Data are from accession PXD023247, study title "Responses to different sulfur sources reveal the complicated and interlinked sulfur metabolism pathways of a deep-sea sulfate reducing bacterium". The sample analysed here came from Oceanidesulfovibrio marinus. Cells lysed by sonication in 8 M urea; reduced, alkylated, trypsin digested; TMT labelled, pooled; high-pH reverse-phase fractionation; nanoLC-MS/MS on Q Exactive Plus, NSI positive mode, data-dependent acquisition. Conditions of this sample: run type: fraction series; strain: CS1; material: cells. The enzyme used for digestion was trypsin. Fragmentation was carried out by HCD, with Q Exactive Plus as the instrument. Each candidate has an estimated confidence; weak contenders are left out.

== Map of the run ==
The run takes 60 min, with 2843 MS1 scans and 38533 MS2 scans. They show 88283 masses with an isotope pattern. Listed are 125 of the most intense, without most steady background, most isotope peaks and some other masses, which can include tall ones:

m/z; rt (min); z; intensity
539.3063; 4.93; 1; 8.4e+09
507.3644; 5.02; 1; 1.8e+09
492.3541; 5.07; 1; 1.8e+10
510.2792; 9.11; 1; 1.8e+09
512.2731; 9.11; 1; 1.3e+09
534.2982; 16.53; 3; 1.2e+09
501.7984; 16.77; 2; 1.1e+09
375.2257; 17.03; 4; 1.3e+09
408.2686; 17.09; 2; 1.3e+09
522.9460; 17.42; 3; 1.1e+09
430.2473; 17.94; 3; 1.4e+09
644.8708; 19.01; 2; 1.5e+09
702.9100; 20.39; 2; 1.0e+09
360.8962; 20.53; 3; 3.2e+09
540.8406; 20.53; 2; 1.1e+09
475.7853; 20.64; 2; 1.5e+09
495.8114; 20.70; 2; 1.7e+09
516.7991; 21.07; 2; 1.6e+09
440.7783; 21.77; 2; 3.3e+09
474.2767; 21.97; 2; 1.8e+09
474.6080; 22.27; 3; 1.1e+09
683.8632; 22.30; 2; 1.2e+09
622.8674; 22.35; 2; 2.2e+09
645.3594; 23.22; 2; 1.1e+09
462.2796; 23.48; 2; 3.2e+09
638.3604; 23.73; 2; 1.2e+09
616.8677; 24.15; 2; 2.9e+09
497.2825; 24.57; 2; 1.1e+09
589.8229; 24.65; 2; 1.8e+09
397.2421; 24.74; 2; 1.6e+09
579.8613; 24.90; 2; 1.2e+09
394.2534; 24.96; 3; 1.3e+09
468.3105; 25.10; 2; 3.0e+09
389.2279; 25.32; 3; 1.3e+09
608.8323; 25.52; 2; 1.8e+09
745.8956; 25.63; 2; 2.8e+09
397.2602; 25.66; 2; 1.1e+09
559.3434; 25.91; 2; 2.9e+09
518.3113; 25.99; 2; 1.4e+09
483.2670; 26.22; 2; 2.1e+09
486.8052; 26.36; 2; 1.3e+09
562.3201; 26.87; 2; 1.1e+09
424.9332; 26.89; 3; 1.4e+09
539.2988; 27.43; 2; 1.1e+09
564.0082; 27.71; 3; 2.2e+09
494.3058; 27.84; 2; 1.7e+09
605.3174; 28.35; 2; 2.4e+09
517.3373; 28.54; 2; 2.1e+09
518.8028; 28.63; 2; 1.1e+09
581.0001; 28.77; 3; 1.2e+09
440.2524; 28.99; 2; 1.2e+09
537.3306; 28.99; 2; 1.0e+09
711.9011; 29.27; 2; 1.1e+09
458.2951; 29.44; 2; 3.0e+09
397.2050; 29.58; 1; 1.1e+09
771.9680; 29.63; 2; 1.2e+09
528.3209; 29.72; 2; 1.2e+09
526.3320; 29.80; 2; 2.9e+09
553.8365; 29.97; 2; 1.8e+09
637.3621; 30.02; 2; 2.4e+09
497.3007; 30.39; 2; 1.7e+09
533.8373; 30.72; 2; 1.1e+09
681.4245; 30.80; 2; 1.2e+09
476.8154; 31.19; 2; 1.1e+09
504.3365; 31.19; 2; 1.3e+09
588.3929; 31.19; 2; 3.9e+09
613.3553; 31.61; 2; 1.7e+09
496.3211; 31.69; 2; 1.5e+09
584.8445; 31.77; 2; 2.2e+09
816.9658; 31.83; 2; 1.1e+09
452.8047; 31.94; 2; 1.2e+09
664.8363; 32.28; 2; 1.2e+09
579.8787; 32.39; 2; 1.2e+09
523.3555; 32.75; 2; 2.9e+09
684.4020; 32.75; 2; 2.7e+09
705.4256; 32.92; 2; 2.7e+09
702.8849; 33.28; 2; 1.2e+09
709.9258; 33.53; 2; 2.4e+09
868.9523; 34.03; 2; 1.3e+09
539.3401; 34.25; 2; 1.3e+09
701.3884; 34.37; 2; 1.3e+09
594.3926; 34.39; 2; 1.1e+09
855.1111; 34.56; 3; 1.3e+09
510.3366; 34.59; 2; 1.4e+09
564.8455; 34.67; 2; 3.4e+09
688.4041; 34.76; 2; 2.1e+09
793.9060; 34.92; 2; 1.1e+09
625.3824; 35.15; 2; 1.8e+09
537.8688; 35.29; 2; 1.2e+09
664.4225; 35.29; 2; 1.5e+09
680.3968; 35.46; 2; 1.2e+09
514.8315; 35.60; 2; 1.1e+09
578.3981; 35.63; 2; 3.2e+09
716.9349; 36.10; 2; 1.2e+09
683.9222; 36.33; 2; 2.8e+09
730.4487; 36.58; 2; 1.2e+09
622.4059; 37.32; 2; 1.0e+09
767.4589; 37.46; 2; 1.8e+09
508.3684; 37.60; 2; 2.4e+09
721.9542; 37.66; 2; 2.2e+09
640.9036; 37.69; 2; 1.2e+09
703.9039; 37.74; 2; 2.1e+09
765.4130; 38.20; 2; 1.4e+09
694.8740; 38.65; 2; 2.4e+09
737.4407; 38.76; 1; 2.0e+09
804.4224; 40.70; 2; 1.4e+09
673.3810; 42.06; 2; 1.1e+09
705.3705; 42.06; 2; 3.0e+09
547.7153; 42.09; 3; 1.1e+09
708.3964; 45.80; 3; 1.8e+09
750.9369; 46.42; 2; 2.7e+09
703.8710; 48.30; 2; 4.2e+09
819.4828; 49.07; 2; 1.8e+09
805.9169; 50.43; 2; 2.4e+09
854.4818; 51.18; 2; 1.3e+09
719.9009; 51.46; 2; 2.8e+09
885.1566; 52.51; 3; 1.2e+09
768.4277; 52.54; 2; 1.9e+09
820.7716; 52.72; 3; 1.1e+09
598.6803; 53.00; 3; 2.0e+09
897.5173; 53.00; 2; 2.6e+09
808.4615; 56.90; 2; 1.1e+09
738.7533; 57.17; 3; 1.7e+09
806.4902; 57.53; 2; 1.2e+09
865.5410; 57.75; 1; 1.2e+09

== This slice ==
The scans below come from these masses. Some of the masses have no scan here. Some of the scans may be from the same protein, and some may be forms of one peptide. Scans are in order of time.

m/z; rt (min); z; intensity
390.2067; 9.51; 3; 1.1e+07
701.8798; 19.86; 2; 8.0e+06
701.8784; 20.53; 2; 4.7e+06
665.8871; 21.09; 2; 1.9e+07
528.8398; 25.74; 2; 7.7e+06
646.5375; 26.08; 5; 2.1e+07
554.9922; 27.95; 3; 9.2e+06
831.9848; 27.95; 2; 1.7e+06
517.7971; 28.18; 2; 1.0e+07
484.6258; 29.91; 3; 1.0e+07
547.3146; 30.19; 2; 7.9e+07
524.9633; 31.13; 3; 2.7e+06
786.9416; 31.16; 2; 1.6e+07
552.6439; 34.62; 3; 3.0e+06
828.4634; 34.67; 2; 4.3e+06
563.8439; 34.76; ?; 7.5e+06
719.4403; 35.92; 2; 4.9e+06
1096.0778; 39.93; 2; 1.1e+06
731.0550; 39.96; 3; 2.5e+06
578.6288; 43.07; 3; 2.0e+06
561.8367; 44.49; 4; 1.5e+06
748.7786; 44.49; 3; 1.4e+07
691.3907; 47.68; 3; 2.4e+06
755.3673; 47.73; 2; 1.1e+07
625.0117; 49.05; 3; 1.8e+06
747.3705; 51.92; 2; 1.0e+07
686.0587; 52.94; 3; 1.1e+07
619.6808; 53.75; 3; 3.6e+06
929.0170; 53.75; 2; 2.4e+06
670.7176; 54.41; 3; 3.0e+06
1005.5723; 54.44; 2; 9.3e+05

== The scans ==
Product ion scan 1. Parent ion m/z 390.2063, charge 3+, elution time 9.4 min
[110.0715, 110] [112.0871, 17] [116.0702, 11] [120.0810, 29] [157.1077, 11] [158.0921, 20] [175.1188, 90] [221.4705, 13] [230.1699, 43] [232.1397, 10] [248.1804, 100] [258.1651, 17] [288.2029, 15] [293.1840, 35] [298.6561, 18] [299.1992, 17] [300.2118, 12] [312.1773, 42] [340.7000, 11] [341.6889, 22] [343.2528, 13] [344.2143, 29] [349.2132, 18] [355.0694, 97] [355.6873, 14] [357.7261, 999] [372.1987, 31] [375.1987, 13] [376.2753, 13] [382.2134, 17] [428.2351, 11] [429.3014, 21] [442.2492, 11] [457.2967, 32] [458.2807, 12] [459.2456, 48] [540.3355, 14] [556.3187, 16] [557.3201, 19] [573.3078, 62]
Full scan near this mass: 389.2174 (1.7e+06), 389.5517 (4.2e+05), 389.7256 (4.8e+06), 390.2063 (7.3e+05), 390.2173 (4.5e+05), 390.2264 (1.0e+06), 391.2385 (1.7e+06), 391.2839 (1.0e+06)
Shortlist:
1. [TMT6plex]-VEDHFHR [confident, 99%]
From: Sensory/regulatory protein RpfC (DQK91_09240, A0A6P1ZGW1)
Fragment ions: 110.0715 = immonium H; 112.0871 = immonium R-NH3; 120.0810 = immonium F; 157.1077 = y(1)-H2O; 158.0921 = y(1)-NH3; 175.1188 = y(1); 230.1699 = whole tag; 298.6561 = y(4)++; 312.1773 = y(2); 355.6873 = b(4)++; 458.2807 = b(2); 459.2456 = y(3); 573.3078 = b(3)

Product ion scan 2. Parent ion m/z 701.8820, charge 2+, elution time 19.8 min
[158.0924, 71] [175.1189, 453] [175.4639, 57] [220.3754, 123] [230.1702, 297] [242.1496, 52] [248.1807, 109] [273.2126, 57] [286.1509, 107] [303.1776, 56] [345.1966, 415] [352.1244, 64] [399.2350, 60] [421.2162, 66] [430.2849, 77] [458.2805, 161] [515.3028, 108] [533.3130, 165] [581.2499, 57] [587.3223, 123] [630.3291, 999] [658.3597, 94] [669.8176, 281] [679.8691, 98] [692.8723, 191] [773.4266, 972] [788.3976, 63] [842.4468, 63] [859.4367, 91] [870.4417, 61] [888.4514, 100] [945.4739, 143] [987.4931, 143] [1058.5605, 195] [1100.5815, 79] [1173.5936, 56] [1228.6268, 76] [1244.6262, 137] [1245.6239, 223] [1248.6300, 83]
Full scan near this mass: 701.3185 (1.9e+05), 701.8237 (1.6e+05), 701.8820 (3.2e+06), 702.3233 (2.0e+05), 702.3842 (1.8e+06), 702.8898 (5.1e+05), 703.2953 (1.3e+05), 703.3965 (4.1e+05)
Shortlist:
1. [TMT6plex]-DLGN[Deamidated]GTAQLQR [confident, 99%]
From: Tetratricopeptide repeat protein (DQK91_17545, A0A6P1ZC57)
Fragment ions: 158.0924 = y(1)-NH3; 175.1189 = y(1); 230.1702 = whole tag; 242.1496 = internal QL; 286.1509 = y(2)-NH3; 303.1776 = y(2); 345.1966 = b(1); 399.2350 = y(3)-NH3; 430.2849 = a(2); 458.2805 = b(2); 515.3028 = b(3); 630.3291 = b(4); 692.8723 = precursor-H2O++; 773.4266 = y(7); 788.3976 = b(6); 859.4367 = b(7); 870.4417 = y(8)-H2O; 888.4514 = y(8); 945.4739 = y(9); 987.4931 = b(8); 1058.5605 = y(10); 1100.5815 = b(9); 1228.6268 = b(10)

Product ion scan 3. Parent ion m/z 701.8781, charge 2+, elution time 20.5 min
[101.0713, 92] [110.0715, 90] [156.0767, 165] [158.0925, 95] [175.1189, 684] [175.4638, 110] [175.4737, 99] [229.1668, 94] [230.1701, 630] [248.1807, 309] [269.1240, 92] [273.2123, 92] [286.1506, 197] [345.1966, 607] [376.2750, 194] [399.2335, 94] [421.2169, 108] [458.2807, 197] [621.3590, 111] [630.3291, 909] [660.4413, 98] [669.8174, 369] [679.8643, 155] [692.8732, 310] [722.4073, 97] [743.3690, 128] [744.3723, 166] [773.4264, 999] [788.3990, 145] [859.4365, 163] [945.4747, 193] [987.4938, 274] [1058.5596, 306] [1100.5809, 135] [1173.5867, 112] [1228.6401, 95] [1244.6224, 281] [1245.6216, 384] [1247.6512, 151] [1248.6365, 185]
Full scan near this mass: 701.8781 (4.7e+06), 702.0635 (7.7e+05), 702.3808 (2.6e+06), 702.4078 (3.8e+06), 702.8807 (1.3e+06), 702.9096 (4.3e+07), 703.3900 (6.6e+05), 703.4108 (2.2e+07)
The same precursor as scan 2. Recurring here: scan 2's b(7), b(8), b(9), b(10), y(1), y(7), y(9) and y(10).
Shortlist:
1. [TMT6plex]-DLGN[Deamidated]GTAQLQR [confident, 99%]
From: Tetratricopeptide repeat protein (DQK91_17545, A0A6P1ZC57)
Fragment ions: 101.0713 = immonium Q; 158.0925 = y(1)-NH3; 175.1189 = y(1); 230.1701 = whole tag; 286.1506 = y(2)-NH3; 345.1966 = b(1); 399.2335 = y(3)-NH3; 458.2807 = b(2); 630.3291 = b(4); 692.8732 = precursor-H2O++; 773.4264 = y(7); 788.3990 = b(6); 859.4365 = b(7); 945.4747 = y(9); 987.4938 = b(8); 1058.5596 = y(10); 1100.5809 = b(9); 1228.6401 = b(10)

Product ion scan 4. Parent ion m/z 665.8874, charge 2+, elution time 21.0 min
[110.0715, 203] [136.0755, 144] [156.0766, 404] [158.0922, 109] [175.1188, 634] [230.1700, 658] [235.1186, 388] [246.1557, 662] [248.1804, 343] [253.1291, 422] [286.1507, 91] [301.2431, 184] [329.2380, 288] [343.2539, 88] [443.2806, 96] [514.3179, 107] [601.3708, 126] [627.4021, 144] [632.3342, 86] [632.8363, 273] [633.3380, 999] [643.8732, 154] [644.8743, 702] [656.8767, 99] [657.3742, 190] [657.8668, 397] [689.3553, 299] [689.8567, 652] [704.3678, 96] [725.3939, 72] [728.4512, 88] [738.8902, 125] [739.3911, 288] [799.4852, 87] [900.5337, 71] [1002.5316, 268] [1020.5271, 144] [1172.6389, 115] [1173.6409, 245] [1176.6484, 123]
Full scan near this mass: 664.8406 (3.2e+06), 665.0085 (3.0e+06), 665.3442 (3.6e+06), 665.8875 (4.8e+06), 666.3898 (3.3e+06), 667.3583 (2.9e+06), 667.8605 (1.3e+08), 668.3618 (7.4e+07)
Shortlist:
1. [TMT6plex]-VNALTATQQR [confident, 99%]
From: Sensory/regulatory protein RpfC (DQK91_09240, A0A6P1ZGW1)
Fragment ions: 158.0922 = y(1)-NH3; 175.1188 = y(1); 230.1700 = whole tag; 286.1507 = y(2)-NH3; 301.2431 = a(1); 329.2380 = b(1); 443.2806 = b(2); 514.3179 = b(3); 627.4021 = b(4); 656.8767 = precursor-H2O++; 657.3742 = precursor-NH3++; 704.3678 = y(6); 728.4512 = b(5); 799.4852 = b(6); 900.5337 = b(7); 1002.5316 = y(9)

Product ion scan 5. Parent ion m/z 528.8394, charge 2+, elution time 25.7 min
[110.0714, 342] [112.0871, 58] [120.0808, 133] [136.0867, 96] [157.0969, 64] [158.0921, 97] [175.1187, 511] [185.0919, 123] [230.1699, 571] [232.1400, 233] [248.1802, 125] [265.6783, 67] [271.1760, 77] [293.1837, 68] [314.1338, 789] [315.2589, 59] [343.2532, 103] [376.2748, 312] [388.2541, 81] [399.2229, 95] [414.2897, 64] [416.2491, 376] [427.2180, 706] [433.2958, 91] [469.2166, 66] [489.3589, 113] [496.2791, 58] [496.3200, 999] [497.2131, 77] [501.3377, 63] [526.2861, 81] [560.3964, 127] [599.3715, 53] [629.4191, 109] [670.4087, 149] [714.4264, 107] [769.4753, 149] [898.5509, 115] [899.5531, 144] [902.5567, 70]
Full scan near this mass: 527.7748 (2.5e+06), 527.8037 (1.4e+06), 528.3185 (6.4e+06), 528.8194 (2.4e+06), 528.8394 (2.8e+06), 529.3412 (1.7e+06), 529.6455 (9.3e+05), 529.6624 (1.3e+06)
Shortlist:
1. [TMT6plex]-LAQGAVLR [confident, 99%]
From: Tetratricopeptide repeat protein (DQK91_17545, A0A6P1ZC57)
Fragment ions: 112.0871 = immonium R-NH3; 158.0921 = y(1)-NH3; 175.1187 = y(1); 230.1699 = whole tag; 271.1760 = y(2)-NH3; 315.2589 = a(1); 343.2532 = b(1); 414.2897 = b(2); 599.3715 = b(4); 670.4087 = b(5); 714.4264 = y(7); 769.4753 = b(6)

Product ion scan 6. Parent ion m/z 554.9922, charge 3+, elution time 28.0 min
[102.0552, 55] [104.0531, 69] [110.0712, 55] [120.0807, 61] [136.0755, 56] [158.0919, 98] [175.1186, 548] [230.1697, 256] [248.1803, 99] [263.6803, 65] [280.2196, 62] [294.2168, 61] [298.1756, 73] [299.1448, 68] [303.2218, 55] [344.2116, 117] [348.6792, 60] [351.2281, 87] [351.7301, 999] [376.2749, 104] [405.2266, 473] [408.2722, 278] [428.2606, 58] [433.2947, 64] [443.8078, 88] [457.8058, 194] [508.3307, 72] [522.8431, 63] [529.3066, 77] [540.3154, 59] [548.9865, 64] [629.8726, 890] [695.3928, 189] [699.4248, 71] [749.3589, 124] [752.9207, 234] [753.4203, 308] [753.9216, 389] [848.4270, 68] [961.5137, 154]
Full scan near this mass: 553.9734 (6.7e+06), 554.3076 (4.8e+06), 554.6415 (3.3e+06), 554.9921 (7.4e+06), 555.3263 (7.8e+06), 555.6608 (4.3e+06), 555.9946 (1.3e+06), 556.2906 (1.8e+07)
Shortlist:
1. [TMT6plex]-K[TMT6plex]DLVTQDMVR [confident, 99%]
From: Malate dehydrogenase (E8L03_13145, A0ABX6NGR0)
Fragment ions: 104.0531 = immonium M; 158.0919 = y(1)-NH3; 175.1186 = y(1); 230.1697 = whole tag; 294.2168 = b(1)++; 351.7301 = b(2)++; 405.2266 = y(3); 408.2722 = b(3)++; 457.8058 = b(4)++; 508.3307 = b(5)++; 548.9865 = precursor-H2O+++; 629.8726 = b(7)++; 695.3928 = b(8)++; 749.3589 = y(6); 848.4270 = y(7); 961.5137 = y(8)

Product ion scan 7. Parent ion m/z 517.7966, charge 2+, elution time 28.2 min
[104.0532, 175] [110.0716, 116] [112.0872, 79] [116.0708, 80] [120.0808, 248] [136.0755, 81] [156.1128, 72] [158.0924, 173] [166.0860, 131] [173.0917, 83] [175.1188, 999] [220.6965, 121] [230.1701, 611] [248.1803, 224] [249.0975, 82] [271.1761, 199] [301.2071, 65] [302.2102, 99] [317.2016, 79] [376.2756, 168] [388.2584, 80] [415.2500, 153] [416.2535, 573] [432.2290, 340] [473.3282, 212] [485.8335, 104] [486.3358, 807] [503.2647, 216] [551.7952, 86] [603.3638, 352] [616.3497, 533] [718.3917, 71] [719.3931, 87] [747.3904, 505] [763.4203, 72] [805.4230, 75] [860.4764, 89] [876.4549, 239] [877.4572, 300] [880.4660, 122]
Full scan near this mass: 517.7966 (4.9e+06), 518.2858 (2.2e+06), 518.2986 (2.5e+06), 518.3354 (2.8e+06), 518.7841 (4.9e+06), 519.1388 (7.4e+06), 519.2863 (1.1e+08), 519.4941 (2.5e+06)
Shortlist:
1. [TMT6plex]-SDALMLR [confident, 99%]
From: Tetratricopeptide repeat protein (DQK91_17545, A0A6P1ZC57)
Fragment ions: 104.0532 = immonium M; 112.0872 = immonium R-NH3; 158.0924 = y(1)-NH3; 175.1188 = y(1); 230.1701 = whole tag; 271.1761 = y(2)-NH3; 317.2016 = b(1); 432.2290 = b(2); 503.2647 = b(3); 603.3638 = y(5); 616.3497 = b(4); 718.3917 = y(6); 719.3931 = a(5); 747.3904 = b(5); 860.4764 = b(6)

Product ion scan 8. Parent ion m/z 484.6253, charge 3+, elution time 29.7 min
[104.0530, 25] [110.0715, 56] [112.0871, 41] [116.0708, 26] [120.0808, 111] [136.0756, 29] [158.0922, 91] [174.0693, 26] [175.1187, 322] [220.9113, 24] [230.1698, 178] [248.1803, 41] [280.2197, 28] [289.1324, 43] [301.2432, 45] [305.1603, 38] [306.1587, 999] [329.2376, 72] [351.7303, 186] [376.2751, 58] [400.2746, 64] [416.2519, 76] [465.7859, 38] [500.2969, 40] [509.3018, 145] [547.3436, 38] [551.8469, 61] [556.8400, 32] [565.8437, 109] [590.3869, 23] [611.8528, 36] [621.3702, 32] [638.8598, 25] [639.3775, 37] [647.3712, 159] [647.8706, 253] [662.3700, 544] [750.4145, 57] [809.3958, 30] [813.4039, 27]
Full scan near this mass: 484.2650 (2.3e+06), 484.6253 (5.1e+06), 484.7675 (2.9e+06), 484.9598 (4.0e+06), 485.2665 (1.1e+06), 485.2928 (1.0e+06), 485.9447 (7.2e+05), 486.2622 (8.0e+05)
Shortlist:
1. [TMT6plex]-K[TMT6plex]N[Deamidated]EVSLFR [confident, 99%]
From: Cytochrome ubiquinol oxidase subunit I (E8L03_10240, A0ABX6NGE3)
Fragment ions: 112.0871 = immonium R-NH3; 120.0808 = immonium F; 158.0922 = y(1)-NH3; 175.1187 = y(1); 230.1698 = whole tag; 305.1603 = y(2)-NH3; 351.7303 = b(2)++; 416.2519 = b(3)++; 465.7859 = b(4)++; 500.2969 = b(5)-H2O++; 509.3018 = b(5)++; 556.8400 = b(6)-H2O++; 565.8437 = b(6)++; 621.3702 = y(5); 639.3775 = b(7)++; 750.4145 = y(6)

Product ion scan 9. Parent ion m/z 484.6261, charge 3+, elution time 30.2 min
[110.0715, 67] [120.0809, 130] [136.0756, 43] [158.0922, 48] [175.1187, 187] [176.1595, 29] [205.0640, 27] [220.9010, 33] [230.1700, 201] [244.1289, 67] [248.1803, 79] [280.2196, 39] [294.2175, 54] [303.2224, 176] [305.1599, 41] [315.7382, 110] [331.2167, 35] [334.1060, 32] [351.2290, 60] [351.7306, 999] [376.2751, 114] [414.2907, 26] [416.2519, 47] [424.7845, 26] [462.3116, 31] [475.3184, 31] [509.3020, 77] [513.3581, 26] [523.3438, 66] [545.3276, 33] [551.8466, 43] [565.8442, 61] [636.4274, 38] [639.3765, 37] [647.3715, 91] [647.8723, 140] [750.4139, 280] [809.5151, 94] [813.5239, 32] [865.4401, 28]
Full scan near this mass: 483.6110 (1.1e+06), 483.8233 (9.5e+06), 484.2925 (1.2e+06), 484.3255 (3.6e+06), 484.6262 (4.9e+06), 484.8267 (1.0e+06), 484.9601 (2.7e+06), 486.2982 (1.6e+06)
Same precursor as scan 8. The peaks in common include that scan's b(2)++, b(3)++, b(5)++, b(6)++, b(7)++, y(1) and y(6).
Shortlist:
1. [TMT6plex]-K[TMT6plex]N[Deamidated]EVSLFR [confident, 99%]
From: Cytochrome ubiquinol oxidase subunit I (E8L03_10240, A0ABX6NGE3)
Fragment ions: 120.0809 = immonium F; 158.0922 = y(1)-NH3; 175.1187 = y(1); 230.1700 = whole tag; 294.2175 = b(1)++; 305.1599 = y(2)-NH3; 351.7306 = b(2)++; 416.2519 = b(3)++; 509.3020 = b(5)++; 565.8442 = b(6)++; 639.3765 = b(7)++; 750.4139 = y(6); 865.4401 = y(7)

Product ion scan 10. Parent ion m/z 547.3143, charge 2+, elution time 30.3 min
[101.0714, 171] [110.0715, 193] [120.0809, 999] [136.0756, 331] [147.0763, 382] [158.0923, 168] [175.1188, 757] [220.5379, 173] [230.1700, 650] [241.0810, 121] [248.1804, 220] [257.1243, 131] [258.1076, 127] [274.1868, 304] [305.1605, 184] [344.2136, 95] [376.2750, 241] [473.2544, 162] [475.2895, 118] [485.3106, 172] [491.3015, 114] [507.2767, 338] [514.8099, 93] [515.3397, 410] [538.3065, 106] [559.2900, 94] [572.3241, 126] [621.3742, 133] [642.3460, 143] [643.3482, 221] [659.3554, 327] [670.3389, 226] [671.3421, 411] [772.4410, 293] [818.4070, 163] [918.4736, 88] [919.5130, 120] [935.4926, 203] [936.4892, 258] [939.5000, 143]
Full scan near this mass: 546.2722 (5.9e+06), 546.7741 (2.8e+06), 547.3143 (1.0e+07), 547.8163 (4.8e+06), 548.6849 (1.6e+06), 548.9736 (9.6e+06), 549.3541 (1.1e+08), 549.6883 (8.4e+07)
Shortlist:
1. [TMT6plex]-NEVSLFR [confident, 99%]
From: Cytochrome ubiquinol oxidase subunit I (E8L03_10240, A0ABX6NGE3)
Fragment ions: 120.0809 = immonium F; 158.0923 = y(1)-NH3; 175.1188 = y(1); 230.1700 = whole tag; 305.1605 = y(2)-NH3; 344.2136 = b(1); 473.2544 = b(2); 538.3065 = precursor-H2O++; 572.3241 = b(3); 621.3742 = y(5); 659.3554 = b(4); 772.4410 = b(5); 919.5130 = b(6)

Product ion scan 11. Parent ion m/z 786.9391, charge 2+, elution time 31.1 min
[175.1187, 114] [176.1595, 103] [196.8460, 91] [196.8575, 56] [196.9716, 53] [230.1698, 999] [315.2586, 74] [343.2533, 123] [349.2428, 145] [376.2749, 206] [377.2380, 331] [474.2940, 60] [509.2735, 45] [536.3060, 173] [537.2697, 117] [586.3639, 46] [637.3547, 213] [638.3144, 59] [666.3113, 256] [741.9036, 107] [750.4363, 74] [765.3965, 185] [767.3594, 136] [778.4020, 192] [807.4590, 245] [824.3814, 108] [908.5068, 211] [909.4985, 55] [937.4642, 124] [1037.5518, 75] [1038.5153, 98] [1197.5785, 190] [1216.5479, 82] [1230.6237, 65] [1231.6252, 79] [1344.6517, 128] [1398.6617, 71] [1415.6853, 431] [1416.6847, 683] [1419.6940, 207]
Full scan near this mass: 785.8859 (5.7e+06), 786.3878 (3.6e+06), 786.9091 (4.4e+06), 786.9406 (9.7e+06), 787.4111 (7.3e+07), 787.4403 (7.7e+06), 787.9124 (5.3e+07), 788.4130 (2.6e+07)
Shortlist:
1. [TMT6plex]-IMAQGQEQGLIR [fairly confident, 90%]
From: TetR/AcrR family transcriptional regulator (DQK91_08460, A0A6P1ZHU3)
Fragment ions: 175.1187 = y(1); 230.1698 = whole tag; 315.2586 = a(1); 343.2533 = b(1); 474.2940 = b(2); 586.3639 = y(5); 1230.6237 = y(11); 1231.6252 = y(11) 13C
Likely also present: [TMT6plex]-FC[Carbamidomethyl]ETGLTC[Carbamidomethyl]K[TMT6plex] [z=2] - 376.2749 = y(1); 536.3060 = y(2); 537.2697 = b(2); 637.3547 = y(3); 666.3113 = b(3); 750.4363 = y(4); 767.3594 = b(4); 807.4590 = y(5); 824.3814 = b(5); 908.5068 = y(6); 937.4642 = b(6); 1037.5518 = y(7); 1038.5153 = b(7); 1197.5785 = y(8)

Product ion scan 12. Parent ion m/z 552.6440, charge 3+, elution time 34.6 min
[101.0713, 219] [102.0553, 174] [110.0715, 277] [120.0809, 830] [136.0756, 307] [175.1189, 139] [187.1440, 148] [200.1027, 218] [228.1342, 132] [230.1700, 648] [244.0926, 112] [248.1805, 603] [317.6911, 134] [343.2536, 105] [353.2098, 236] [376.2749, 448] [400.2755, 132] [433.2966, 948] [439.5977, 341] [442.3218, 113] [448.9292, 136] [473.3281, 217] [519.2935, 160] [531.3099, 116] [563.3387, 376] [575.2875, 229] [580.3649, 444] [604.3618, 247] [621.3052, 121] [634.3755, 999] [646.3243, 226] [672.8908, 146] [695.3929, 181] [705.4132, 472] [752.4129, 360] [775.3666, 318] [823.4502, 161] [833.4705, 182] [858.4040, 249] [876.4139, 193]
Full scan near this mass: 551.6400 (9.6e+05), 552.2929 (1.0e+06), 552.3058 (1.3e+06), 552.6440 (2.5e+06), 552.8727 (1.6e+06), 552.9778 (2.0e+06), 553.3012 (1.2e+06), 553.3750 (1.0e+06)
Shortlist:
1. [TMT6plex]-GLYAAQAGDFGK[TMT6plex] [confident, 98%]
From: Universal stress protein (E8L03_05005, A0ABX6NCL1)
Fragment ions: 101.0713 = immonium Q; 120.0809 = immonium F; 136.0756 = immonium Y; 200.1027 = internal AQ; 230.1700 = whole tag; 244.0926 = internal AGD; 376.2749 = y(1); 400.2755 = b(2); 433.2966 = y(2); 563.3387 = b(3); 580.3649 = y(3); 634.3755 = b(4); 695.3929 = y(4); 705.4132 = b(5); 752.4129 = y(5); 823.4502 = y(6); 833.4705 = b(6)

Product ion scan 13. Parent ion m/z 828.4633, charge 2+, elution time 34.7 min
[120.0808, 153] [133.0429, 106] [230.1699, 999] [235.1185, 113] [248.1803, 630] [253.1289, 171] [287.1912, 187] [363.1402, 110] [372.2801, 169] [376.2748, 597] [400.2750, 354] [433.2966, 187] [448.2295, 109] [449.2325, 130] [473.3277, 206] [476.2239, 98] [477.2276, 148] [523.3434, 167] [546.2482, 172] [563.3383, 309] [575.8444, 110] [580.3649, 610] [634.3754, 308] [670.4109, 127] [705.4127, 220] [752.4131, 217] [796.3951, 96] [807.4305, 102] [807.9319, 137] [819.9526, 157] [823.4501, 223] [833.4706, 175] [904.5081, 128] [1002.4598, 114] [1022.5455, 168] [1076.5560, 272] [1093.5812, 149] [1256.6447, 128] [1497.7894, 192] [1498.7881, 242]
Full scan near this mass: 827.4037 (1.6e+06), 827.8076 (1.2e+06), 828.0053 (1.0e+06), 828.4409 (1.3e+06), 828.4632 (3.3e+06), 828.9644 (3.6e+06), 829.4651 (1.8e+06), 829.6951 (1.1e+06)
The same neutral mass as scan 12, at another charge and at about the same time. The peaks in common include that scan's b(4), b(5), b(6), y(1), y(2), y(3), y(5) and y(6).
Shortlist:
1. [TMT6plex]-GLYAAQAGDFGK[TMT6plex] [confident, 99%]
From: Universal stress protein (E8L03_05005, A0ABX6NCL1)
Fragment ions: 120.0808 = immonium F; 230.1699 = whole tag; 287.1912 = b(1); 372.2801 = a(2); 376.2748 = y(1); 400.2750 = b(2); 433.2966 = y(2); 563.3383 = b(3); 580.3649 = y(3); 634.3754 = b(4); 705.4127 = b(5); 752.4131 = y(5); 819.9526 = precursor-NH3++; 823.4501 = y(6); 833.4706 = b(6); 904.5081 = b(7); 1022.5455 = y(8); 1076.5560 = b(9); 1093.5812 = y(9); 1256.6447 = y(10)

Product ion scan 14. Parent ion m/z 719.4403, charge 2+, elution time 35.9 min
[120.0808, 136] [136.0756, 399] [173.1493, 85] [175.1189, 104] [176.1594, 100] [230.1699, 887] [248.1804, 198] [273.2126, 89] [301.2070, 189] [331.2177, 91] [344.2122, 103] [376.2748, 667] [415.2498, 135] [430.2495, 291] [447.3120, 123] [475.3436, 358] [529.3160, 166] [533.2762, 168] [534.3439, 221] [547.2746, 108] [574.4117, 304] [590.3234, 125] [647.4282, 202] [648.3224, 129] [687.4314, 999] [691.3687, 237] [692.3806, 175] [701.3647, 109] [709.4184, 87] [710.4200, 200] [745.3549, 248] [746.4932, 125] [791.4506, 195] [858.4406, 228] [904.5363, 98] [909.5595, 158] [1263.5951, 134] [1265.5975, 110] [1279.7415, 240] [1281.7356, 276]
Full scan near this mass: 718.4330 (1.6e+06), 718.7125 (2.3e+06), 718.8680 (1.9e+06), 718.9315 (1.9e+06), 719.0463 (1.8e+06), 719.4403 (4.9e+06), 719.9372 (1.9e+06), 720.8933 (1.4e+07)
Shortlist: no peptide assigned

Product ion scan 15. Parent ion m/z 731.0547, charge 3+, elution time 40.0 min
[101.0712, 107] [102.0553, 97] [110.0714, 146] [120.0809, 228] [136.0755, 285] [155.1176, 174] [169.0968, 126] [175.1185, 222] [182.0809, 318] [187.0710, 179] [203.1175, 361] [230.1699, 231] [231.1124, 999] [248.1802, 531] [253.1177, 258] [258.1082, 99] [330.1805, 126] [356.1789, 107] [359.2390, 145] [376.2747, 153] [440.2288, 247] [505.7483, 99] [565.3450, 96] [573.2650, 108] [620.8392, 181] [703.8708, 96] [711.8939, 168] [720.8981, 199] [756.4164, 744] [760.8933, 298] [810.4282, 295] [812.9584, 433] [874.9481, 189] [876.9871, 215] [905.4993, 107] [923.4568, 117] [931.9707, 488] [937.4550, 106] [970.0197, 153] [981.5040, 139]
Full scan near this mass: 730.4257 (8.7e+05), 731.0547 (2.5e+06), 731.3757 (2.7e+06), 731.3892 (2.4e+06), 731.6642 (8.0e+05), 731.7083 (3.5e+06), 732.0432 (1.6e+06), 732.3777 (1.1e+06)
Shortlist:
1. [TMT6plex]-TVLEARPEDVTALQGEAY [fairly confident, 90%]
From: Tetratricopeptide repeat protein (DQK91_17545, A0A6P1ZC57)
Fragment ions: 101.0712 = immonium Q; 102.0553 = immonium E; 136.0755 = immonium Y; 182.0809 = y(1); 230.1699 = whole tag; 253.1177 = y(2); 258.1082 = internal GEA; 620.8392 = b(9)++; 711.8939 = b(11)-H2O++; 720.8981 = b(11)++; 756.4164 = b(12)++; 812.9584 = b(13)++; 876.9871 = b(14)++; 905.4993 = b(15)++; 970.0197 = b(16)++

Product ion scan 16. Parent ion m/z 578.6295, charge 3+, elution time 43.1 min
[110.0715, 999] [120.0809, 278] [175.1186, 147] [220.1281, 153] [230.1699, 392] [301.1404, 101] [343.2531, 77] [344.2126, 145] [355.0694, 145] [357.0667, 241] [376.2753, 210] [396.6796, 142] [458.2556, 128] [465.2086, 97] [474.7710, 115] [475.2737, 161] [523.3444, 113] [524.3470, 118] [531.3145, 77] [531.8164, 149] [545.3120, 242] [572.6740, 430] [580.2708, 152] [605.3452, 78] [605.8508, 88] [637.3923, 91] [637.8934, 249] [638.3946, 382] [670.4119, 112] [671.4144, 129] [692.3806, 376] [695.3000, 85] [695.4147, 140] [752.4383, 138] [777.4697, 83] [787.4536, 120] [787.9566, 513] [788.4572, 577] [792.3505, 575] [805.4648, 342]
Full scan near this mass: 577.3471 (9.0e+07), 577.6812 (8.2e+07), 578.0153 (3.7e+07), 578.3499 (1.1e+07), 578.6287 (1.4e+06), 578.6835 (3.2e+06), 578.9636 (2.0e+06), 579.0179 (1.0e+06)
Shortlist:
1. [TMT6plex]-LSDFIHPDEFER [confident, 99%]
From: Sensory/regulatory protein RpfC (DQK91_09240, A0A6P1ZGW1)
Fragment ions: 110.0715 = immonium H; 120.0809 = immonium F; 175.1186 = y(1); 230.1699 = whole tag; 343.2531 = b(1); 396.6796 = y(6)++; 465.2086 = y(7)++; 545.3120 = b(3); 580.2708 = y(4); 692.3806 = b(4); 695.3000 = y(5); 777.4697 = a(5); 787.4536 = b(5)-H2O; 792.3505 = y(6); 805.4648 = b(5)

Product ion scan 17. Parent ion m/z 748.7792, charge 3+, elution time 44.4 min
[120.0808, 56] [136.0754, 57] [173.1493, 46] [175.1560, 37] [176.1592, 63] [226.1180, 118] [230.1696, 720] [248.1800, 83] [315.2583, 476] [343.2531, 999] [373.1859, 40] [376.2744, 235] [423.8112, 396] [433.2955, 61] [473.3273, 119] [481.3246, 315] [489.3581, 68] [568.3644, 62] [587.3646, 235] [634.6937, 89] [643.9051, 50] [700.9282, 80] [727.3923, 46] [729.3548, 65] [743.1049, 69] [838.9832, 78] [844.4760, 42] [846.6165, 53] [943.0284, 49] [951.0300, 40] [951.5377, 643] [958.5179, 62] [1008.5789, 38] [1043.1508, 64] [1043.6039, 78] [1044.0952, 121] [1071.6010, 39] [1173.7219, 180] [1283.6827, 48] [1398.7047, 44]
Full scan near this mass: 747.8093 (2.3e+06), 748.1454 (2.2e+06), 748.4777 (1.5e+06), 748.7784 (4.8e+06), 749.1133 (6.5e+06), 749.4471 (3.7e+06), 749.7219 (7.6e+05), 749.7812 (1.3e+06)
Shortlist:
1. [TMT6plex]-IPQFENLPDDK[TMT6plex]LK[TMT6plex] [confident, 99%]
From: Cyclic nucleotide-binding domain-containing protein (E8L03_01095, A0ABX6NDD5)
Fragment ions: 120.0808 = immonium F; 226.1180 = internal PQ; 230.1696 = whole tag; 315.2583 = a(1); 343.2531 = b(1); 373.1859 = internal PQF; 376.2744 = y(1); 423.8112 = y(3)++; 481.3246 = y(4)++; 489.3581 = y(2); 568.3644 = b(3); 587.3646 = y(6)++; 634.6937 = y(12)+++; 643.9051 = y(7)++; 700.9282 = y(8)++; 729.3548 = internal PQFENL; 743.1049 = precursor-NH3+++; 838.9832 = y(10)++; 844.4760 = b(5); 846.6165 = y(3); 943.0284 = y(12)-NH3++; 951.5377 = y(12)++; 958.5179 = b(6); 1043.6039 = a(7); 1071.6010 = b(7); 1173.7219 = y(6); 1283.6827 = b(9); 1398.7047 = b(10)

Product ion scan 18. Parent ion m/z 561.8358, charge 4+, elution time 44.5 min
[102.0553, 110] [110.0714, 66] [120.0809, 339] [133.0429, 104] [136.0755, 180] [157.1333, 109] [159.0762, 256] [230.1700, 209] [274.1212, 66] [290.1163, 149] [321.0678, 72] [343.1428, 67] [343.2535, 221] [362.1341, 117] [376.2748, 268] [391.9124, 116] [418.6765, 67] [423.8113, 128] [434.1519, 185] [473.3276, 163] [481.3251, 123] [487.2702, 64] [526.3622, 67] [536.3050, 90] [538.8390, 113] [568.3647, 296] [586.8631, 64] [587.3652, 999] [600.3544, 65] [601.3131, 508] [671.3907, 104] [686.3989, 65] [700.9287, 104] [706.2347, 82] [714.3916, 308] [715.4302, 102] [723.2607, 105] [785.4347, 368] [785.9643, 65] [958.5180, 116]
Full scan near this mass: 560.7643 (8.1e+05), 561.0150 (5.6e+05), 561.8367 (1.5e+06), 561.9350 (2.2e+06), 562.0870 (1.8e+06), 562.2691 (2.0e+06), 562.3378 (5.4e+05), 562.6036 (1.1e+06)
The same neutral mass as scan 17, at another charge and at about the same time. The peaks in common include that scan's b(1), b(3), b(6), y(1), y(3)++, y(4)++, y(6)++ and y(8)++.
Shortlist:
1. [TMT6plex]-IPQFENLPDDK[TMT6plex]LK[TMT6plex] [confident, 99%]
From: Cyclic nucleotide-binding domain-containing protein (E8L03_01095, A0ABX6NDD5)
Fragment ions: 102.0553 = immonium E; 120.0809 = immonium F; 230.1700 = whole tag; 343.2535 = b(1); 376.2748 = y(1); 391.9124 = y(6)+++; 423.8113 = y(3)++; 481.3251 = y(4)++; 538.8390 = y(5)++; 568.3647 = b(3); 587.3652 = y(6)++; 700.9287 = y(8)++; 715.4302 = b(4); 958.5180 = b(6)

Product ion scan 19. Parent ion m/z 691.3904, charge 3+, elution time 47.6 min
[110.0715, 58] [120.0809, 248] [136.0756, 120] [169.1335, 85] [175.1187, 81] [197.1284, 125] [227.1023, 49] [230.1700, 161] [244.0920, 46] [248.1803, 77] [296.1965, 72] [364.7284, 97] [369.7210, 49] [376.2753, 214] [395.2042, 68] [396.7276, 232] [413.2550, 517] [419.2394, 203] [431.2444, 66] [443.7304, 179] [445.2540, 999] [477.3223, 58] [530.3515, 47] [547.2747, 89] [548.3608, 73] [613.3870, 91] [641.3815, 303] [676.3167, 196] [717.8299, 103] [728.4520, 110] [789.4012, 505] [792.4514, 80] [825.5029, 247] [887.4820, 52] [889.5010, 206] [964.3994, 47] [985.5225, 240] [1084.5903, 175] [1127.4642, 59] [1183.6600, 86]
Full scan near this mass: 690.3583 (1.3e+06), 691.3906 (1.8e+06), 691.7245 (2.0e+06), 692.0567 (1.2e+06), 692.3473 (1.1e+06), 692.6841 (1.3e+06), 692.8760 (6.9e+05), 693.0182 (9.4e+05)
Shortlist:
1. [TMT6plex]-AMDELPVVVPPM[Oxidation]ATK[TMT6plex] [confident, 99%]
From: DUF3124 domain-containing protein (E8L03_05110, A0ABX6NDC5)
Fragment ions: 169.1335 = internal PV-CO; 197.1284 = internal PV; 230.1700 = whole tag; 296.1965 = internal PVV; 364.7284 = y(5)-CH4SO++; 376.2753 = y(1); 396.7276 = y(5)++; 413.2550 = y(6)-CH4SO++; 445.2540 = y(6)++; 477.3223 = y(2); 530.3515 = y(3)-H2O; 547.2747 = b(3); 548.3608 = y(3); 676.3167 = b(4); 728.4520 = y(5)-CH4SO; 789.4012 = b(5); 792.4514 = y(5); 825.5029 = y(6)-CH4SO; 889.5010 = y(6); 985.5225 = b(7); 1084.5903 = b(8); 1183.6600 = b(9)

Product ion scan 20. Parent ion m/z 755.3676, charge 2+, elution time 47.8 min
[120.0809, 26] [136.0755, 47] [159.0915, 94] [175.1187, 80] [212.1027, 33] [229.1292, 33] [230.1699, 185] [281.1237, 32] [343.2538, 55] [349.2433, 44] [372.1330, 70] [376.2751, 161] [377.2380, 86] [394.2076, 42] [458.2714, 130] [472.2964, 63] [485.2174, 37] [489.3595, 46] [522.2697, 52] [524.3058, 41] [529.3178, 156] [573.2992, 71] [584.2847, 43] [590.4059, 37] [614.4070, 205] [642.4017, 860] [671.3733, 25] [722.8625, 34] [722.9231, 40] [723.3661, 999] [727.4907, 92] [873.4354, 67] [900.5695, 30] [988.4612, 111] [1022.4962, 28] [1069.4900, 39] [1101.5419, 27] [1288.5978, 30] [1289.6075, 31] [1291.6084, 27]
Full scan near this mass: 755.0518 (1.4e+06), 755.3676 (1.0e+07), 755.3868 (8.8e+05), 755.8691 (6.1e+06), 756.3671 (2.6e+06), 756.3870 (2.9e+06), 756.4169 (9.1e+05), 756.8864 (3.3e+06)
Shortlist:
1. [TMT6plex]-FFFSDDLSM[Oxidation]R [fairly confident, 90%]
From: TetR/AcrR family transcriptional regulator (DQK91_08460, A0A6P1ZHU3)
Fragment ions: 120.0809 = immonium F; 175.1187 = y(1); 230.1699 = whole tag; 349.2433 = a(1); 377.2380 = b(1); 458.2714 = y(4)-CH4SO; 522.2697 = y(4); 524.3058 = b(2); 573.2992 = y(5)-CH4SO; 671.3733 = b(3); 723.3661 = precursor-CH4SO++; 873.4354 = b(5); 988.4612 = b(6); 1069.4900 = y(9)-CH4SO; 1101.5419 = b(7)

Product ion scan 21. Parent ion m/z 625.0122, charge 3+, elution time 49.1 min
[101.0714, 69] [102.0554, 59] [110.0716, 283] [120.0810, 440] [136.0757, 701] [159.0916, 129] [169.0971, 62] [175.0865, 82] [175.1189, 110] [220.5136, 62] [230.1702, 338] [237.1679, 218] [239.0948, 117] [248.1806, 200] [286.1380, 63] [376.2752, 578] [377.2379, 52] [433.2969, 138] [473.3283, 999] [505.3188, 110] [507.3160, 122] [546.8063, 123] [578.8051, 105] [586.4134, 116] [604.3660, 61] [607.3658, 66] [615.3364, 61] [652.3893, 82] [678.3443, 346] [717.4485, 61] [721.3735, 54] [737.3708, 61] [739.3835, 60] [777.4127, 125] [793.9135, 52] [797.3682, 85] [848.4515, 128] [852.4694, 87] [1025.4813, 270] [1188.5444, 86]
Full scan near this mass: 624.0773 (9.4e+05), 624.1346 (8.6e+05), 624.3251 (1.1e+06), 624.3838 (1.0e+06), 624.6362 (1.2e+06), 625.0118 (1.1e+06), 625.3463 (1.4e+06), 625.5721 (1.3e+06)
Shortlist:
1. [TMT6plex]-EM[Oxidation]SFGLDYVIPK[TMT6plex] [confident, 99%]
From: Malate dehydrogenase (E8L03_13145, A0ABX6NGR0)
Fragment ions: 102.0554 = immonium E; 120.0810 = immonium F; 136.0757 = immonium Y; 230.1702 = whole tag; 237.1679 = y(2)++; 286.1380 = internal GLD; 376.2752 = y(1); 473.3283 = y(2); 586.4134 = y(3); 797.3682 = b(5); 1025.4813 = b(7); 1188.5444 = b(8)

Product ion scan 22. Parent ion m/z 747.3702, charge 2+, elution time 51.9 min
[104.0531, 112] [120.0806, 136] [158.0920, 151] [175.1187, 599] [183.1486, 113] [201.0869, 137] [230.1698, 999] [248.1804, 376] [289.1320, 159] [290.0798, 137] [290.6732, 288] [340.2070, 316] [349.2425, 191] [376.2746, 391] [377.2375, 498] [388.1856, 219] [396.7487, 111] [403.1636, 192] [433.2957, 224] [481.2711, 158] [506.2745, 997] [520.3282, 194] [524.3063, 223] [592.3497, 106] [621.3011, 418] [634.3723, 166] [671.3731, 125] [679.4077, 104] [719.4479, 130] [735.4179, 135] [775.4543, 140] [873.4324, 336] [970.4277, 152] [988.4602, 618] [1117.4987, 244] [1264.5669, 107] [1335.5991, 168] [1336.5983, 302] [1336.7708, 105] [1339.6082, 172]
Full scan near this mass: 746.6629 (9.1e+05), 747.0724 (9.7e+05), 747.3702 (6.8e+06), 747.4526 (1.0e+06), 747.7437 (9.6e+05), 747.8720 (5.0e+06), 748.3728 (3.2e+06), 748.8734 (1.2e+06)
Relative to scan 20, this peptide measures about 15.99 Da lighter. The peaks in common include scan 20's b(1), b(2), b(3), b(5), b(6) and y(1). Shifted by that mass: scan 20's y(4) to 506.2745.
Shortlist:
1. [TMT6plex]-FFFSDDLSMR [confident, 99%]
From: TetR/AcrR family transcriptional regulator (DQK91_08460, A0A6P1ZHU3)
Fragment ions: 104.0531 = immonium M; 120.0806 = immonium F; 158.0920 = y(1)-NH3; 175.1187 = y(1); 230.1698 = whole tag; 289.1320 = y(2)-NH3; 349.2425 = a(1); 377.2375 = b(1); 506.2745 = y(4); 524.3063 = b(2); 621.3011 = y(5); 671.3731 = b(3); 873.4324 = b(5); 970.4277 = y(8); 988.4602 = b(6); 1117.4987 = y(9)

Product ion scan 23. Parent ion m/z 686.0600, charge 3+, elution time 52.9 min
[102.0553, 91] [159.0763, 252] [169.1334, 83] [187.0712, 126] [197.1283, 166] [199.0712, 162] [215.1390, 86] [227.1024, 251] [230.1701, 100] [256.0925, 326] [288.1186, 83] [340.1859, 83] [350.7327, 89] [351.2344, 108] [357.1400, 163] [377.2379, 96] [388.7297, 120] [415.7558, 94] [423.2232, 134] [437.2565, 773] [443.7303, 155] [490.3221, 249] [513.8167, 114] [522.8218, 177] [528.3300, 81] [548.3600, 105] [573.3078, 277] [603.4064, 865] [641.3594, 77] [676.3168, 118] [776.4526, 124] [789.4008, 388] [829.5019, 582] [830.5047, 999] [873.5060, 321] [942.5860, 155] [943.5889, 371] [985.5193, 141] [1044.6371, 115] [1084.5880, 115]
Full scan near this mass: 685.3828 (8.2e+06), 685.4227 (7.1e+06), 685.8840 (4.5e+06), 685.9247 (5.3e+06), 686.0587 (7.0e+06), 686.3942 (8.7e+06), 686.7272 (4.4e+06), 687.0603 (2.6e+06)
Relative to scan 19, this peptide measures about 15.99 Da lighter. The peaks in common include that scan's b(4), b(5), b(7), b(8) and y(3). Moved by the same mass, divided by the ion's charge: that scan's y(5) to 776.4526, y(5)++ to 388.7297, y(6) to 873.5060, y(6)++ to 437.2565.
Shortlist:
1. [TMT6plex]-AMDELPVVVPPMATK[TMT6plex] [confident, 99%]
From: DUF3124 domain-containing protein (E8L03_05110, A0ABX6NDC5)
Fragment ions: 102.0553 = immonium E; 230.1701 = whole tag; 340.1859 = internal ELP; 388.7297 = y(5)++; 437.2565 = y(6)++; 548.3600 = y(3); 676.3168 = b(4); 776.4526 = y(5); 789.4008 = b(5); 873.5060 = y(6); 985.5193 = b(7); 1084.5880 = b(8)

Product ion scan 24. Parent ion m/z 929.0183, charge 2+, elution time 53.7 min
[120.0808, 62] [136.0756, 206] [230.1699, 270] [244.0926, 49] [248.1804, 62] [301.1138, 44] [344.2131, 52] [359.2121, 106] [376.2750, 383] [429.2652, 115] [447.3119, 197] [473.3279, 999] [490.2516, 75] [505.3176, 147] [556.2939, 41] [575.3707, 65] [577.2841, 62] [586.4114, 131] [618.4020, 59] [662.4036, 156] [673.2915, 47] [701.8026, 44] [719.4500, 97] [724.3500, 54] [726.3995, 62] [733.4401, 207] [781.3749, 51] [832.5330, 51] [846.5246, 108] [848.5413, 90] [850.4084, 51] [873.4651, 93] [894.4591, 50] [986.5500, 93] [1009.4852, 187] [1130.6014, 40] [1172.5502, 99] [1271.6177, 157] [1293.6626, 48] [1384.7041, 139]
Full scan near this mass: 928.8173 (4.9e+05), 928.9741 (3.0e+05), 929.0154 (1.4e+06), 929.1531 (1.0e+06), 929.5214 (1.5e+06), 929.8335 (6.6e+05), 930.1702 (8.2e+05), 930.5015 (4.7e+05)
Relative to scan 21, the neutral mass is about 15.99 Da lighter. Recurring here: that scan's y(1), y(2) and y(3). Shifted by that mass: scan 21's b(5) to 781.3749, b(7) to 1009.4852, b(8) to 1172.5502.
Shortlist:
1. [TMT6plex]-EMSFGLDYVIPK[TMT6plex] [confident, 99%]
From: Malate dehydrogenase (E8L03_13145, A0ABX6NGR0)
Fragment ions: 120.0808 = immonium F; 136.0756 = immonium Y; 230.1699 = whole tag; 359.2121 = b(1); 376.2750 = y(1); 473.3279 = y(2); 490.2516 = b(2); 577.2841 = b(3); 586.4114 = y(3); 724.3500 = b(4); 781.3749 = b(5); 848.5413 = y(5); 894.4591 = b(6); 1009.4852 = b(7); 1172.5502 = b(8); 1271.6177 = b(9); 1384.7041 = b(10)

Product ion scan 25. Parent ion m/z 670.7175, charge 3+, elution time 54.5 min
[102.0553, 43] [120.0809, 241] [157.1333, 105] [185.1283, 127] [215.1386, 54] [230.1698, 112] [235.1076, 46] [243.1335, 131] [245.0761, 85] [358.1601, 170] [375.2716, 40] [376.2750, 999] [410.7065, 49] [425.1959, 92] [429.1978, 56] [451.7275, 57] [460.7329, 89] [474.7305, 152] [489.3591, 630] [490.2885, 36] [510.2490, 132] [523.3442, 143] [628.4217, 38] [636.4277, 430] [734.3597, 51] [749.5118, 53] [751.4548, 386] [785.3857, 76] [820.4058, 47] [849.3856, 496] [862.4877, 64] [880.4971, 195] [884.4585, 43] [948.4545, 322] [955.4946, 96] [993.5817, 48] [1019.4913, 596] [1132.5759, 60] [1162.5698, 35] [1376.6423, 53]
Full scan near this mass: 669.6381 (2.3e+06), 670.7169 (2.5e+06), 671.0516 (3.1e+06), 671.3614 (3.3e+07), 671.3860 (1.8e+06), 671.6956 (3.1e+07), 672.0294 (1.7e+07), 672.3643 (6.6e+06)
Shortlist:
1. [TMT6plex]-SLGM[Oxidation]DALDGGVILFK[TMT6plex] [fairly confident, 90%]
From: UDP-N-acetylmuramoyl-tripeptide--D-alanyl-D-alanine ligase (murF, A0ABX6NGI0)
Fragment ions: 120.0809 = immonium F; 230.1698 = whole tag; 376.2750 = y(1); 523.3442 = y(2); 636.4277 = y(3); 749.5118 = y(4); 820.4058 = b(6); 1162.5698 = b(10)
Likely also present: [TMT6plex]-LM[Oxidation]EDDVALEDFLK[TMT6plex] [z=3] - 489.3591 = y(2); 490.2885 = b(2); 734.3597 = b(4); 751.4548 = y(4); 849.3856 = b(5); 880.4971 = y(5); 948.4545 = b(6); 993.5817 = y(6); 1019.4913 = b(7); 1132.5759 = b(8); 1376.6423 = b(10)

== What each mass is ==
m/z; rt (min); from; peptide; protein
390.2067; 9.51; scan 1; [TMT6plex]-VEDHFHR; Sensory/regulatory protein RpfC (A0A6P1ZGW1)
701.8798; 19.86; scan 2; [TMT6plex]-DLGN[Deamidated]GTAQLQR; Tetratricopeptide repeat protein (A0A6P1ZC57)
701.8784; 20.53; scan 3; [TMT6plex]-DLGN[Deamidated]GTAQLQR; Tetratricopeptide repeat protein (A0A6P1ZC57)
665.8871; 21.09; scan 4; [TMT6plex]-VNALTATQQR; Sensory/regulatory protein RpfC (A0A6P1ZGW1)
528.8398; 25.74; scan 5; [TMT6plex]-LAQGAVLR; Tetratricopeptide repeat protein (A0A6P1ZC57)
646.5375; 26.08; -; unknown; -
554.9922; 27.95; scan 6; [TMT6plex]-K[TMT6plex]DLVTQDMVR; Malate dehydrogenase (A0ABX6NGR0)
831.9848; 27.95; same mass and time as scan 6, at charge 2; [TMT6plex]-K[TMT6plex]DLVTQDMVR; Malate dehydrogenase (A0ABX6NGR0)
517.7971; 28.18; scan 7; [TMT6plex]-SDALMLR; Tetratricopeptide repeat protein (A0A6P1ZC57)
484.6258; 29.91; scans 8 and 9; [TMT6plex]-K[TMT6plex]N[Deamidated]EVSLFR; Cytochrome ubiquinol oxidase subunit I (A0ABX6NGE3)
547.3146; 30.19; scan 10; [TMT6plex]-NEVSLFR; Cytochrome ubiquinol oxidase subunit I (A0ABX6NGE3)
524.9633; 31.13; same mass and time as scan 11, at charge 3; [TMT6plex]-IMAQGQEQGLIR; TetR/AcrR family transcriptional regulator (A0A6P1ZHU3)
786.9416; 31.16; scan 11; [TMT6plex]-IMAQGQEQGLIR; TetR/AcrR family transcriptional regulator (A0A6P1ZHU3)
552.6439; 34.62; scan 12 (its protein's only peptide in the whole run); [TMT6plex]-GLYAAQAGDFGK[TMT6plex]; Universal stress protein (A0ABX6NCL1) (rests on one peptide)
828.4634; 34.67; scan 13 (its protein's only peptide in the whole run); [TMT6plex]-GLYAAQAGDFGK[TMT6plex]; Universal stress protein (A0ABX6NCL1) (rests on one peptide)
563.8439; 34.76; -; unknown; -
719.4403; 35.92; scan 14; unknown; -
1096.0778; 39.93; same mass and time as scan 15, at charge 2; [TMT6plex]-TVLEARPEDVTALQGEAY; Tetratricopeptide repeat protein (A0A6P1ZC57)
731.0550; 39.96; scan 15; [TMT6plex]-TVLEARPEDVTALQGEAY; Tetratricopeptide repeat protein (A0A6P1ZC57)
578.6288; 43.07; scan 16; [TMT6plex]-LSDFIHPDEFER; Sensory/regulatory protein RpfC (A0A6P1ZGW1)
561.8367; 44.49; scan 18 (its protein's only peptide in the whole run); [TMT6plex]-IPQFENLPDDK[TMT6plex]LK[TMT6plex]; Cyclic nucleotide-binding domain-containing protein (A0ABX6NDD5) (rests on one peptide)
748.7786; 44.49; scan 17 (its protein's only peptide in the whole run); [TMT6plex]-IPQFENLPDDK[TMT6plex]LK[TMT6plex]; Cyclic nucleotide-binding domain-containing protein (A0ABX6NDD5) (rests on one peptide)
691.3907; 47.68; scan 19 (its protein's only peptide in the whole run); [TMT6plex]-AMDELPVVVPPM[Oxidation]ATK[TMT6plex]; DUF3124 domain-containing protein (A0ABX6NDC5) (rests on one peptide)
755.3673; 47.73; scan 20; [TMT6plex]-FFFSDDLSM[Oxidation]R; TetR/AcrR family transcriptional regulator (A0A6P1ZHU3)
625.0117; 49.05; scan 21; [TMT6plex]-EM[Oxidation]SFGLDYVIPK[TMT6plex]; Malate dehydrogenase (A0ABX6NGR0)
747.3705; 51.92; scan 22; [TMT6plex]-FFFSDDLSMR; TetR/AcrR family transcriptional regulator (A0A6P1ZHU3)
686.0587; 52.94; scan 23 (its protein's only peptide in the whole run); [TMT6plex]-AMDELPVVVPPMATK[TMT6plex]; DUF3124 domain-containing protein (A0ABX6NDC5) (rests on one peptide)
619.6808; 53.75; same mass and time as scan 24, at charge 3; [TMT6plex]-EMSFGLDYVIPK[TMT6plex]; Malate dehydrogenase (A0ABX6NGR0)
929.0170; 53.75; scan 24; [TMT6plex]-EMSFGLDYVIPK[TMT6plex]; Malate dehydrogenase (A0ABX6NGR0)
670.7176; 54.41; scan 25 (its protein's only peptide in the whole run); [TMT6plex]-SLGM[Oxidation]DALDGGVILFK[TMT6plex]; murF (rests on one peptide)
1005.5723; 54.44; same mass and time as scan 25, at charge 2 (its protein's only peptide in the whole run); [TMT6plex]-SLGM[Oxidation]DALDGGVILFK[TMT6plex]; murF (rests on one peptide)

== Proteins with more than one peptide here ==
- Scans 1, 4 and 16: 3 peptides of Sensory/regulatory protein RpfC (DQK91_09240, A0A6P1ZGW1). These scans cover residues 89-95, 386-395 and 448-459 of its 916 residues.
- Scans 2, 3, 5, 7 and 15: 4 peptides of Tetratricopeptide repeat protein (DQK91_17545, A0A6P1ZC57). These scans cover residues 27-37, 62-68, 353-370 and 434-441 of its 473 residues.
- Scans 6, 21 and 24: 2 peptides of Malate dehydrogenase (E8L03_13145, A0ABX6NGR0). These scans cover residues 263-272 and 368-379 of its 436 residues.
- Scans 8, 9 and 10: 2 peptides of Cytochrome ubiquinol oxidase subunit I (E8L03_10240, A0ABX6NGE3). These scans cover residues 207-214 of its 434 residues.
- Scans 11, 20 and 22: 2 peptides of TetR/AcrR family transcriptional regulator (DQK91_08460, A0A6P1ZHU3). These scans cover residues 120-129 and 151-162 of its 223 residues.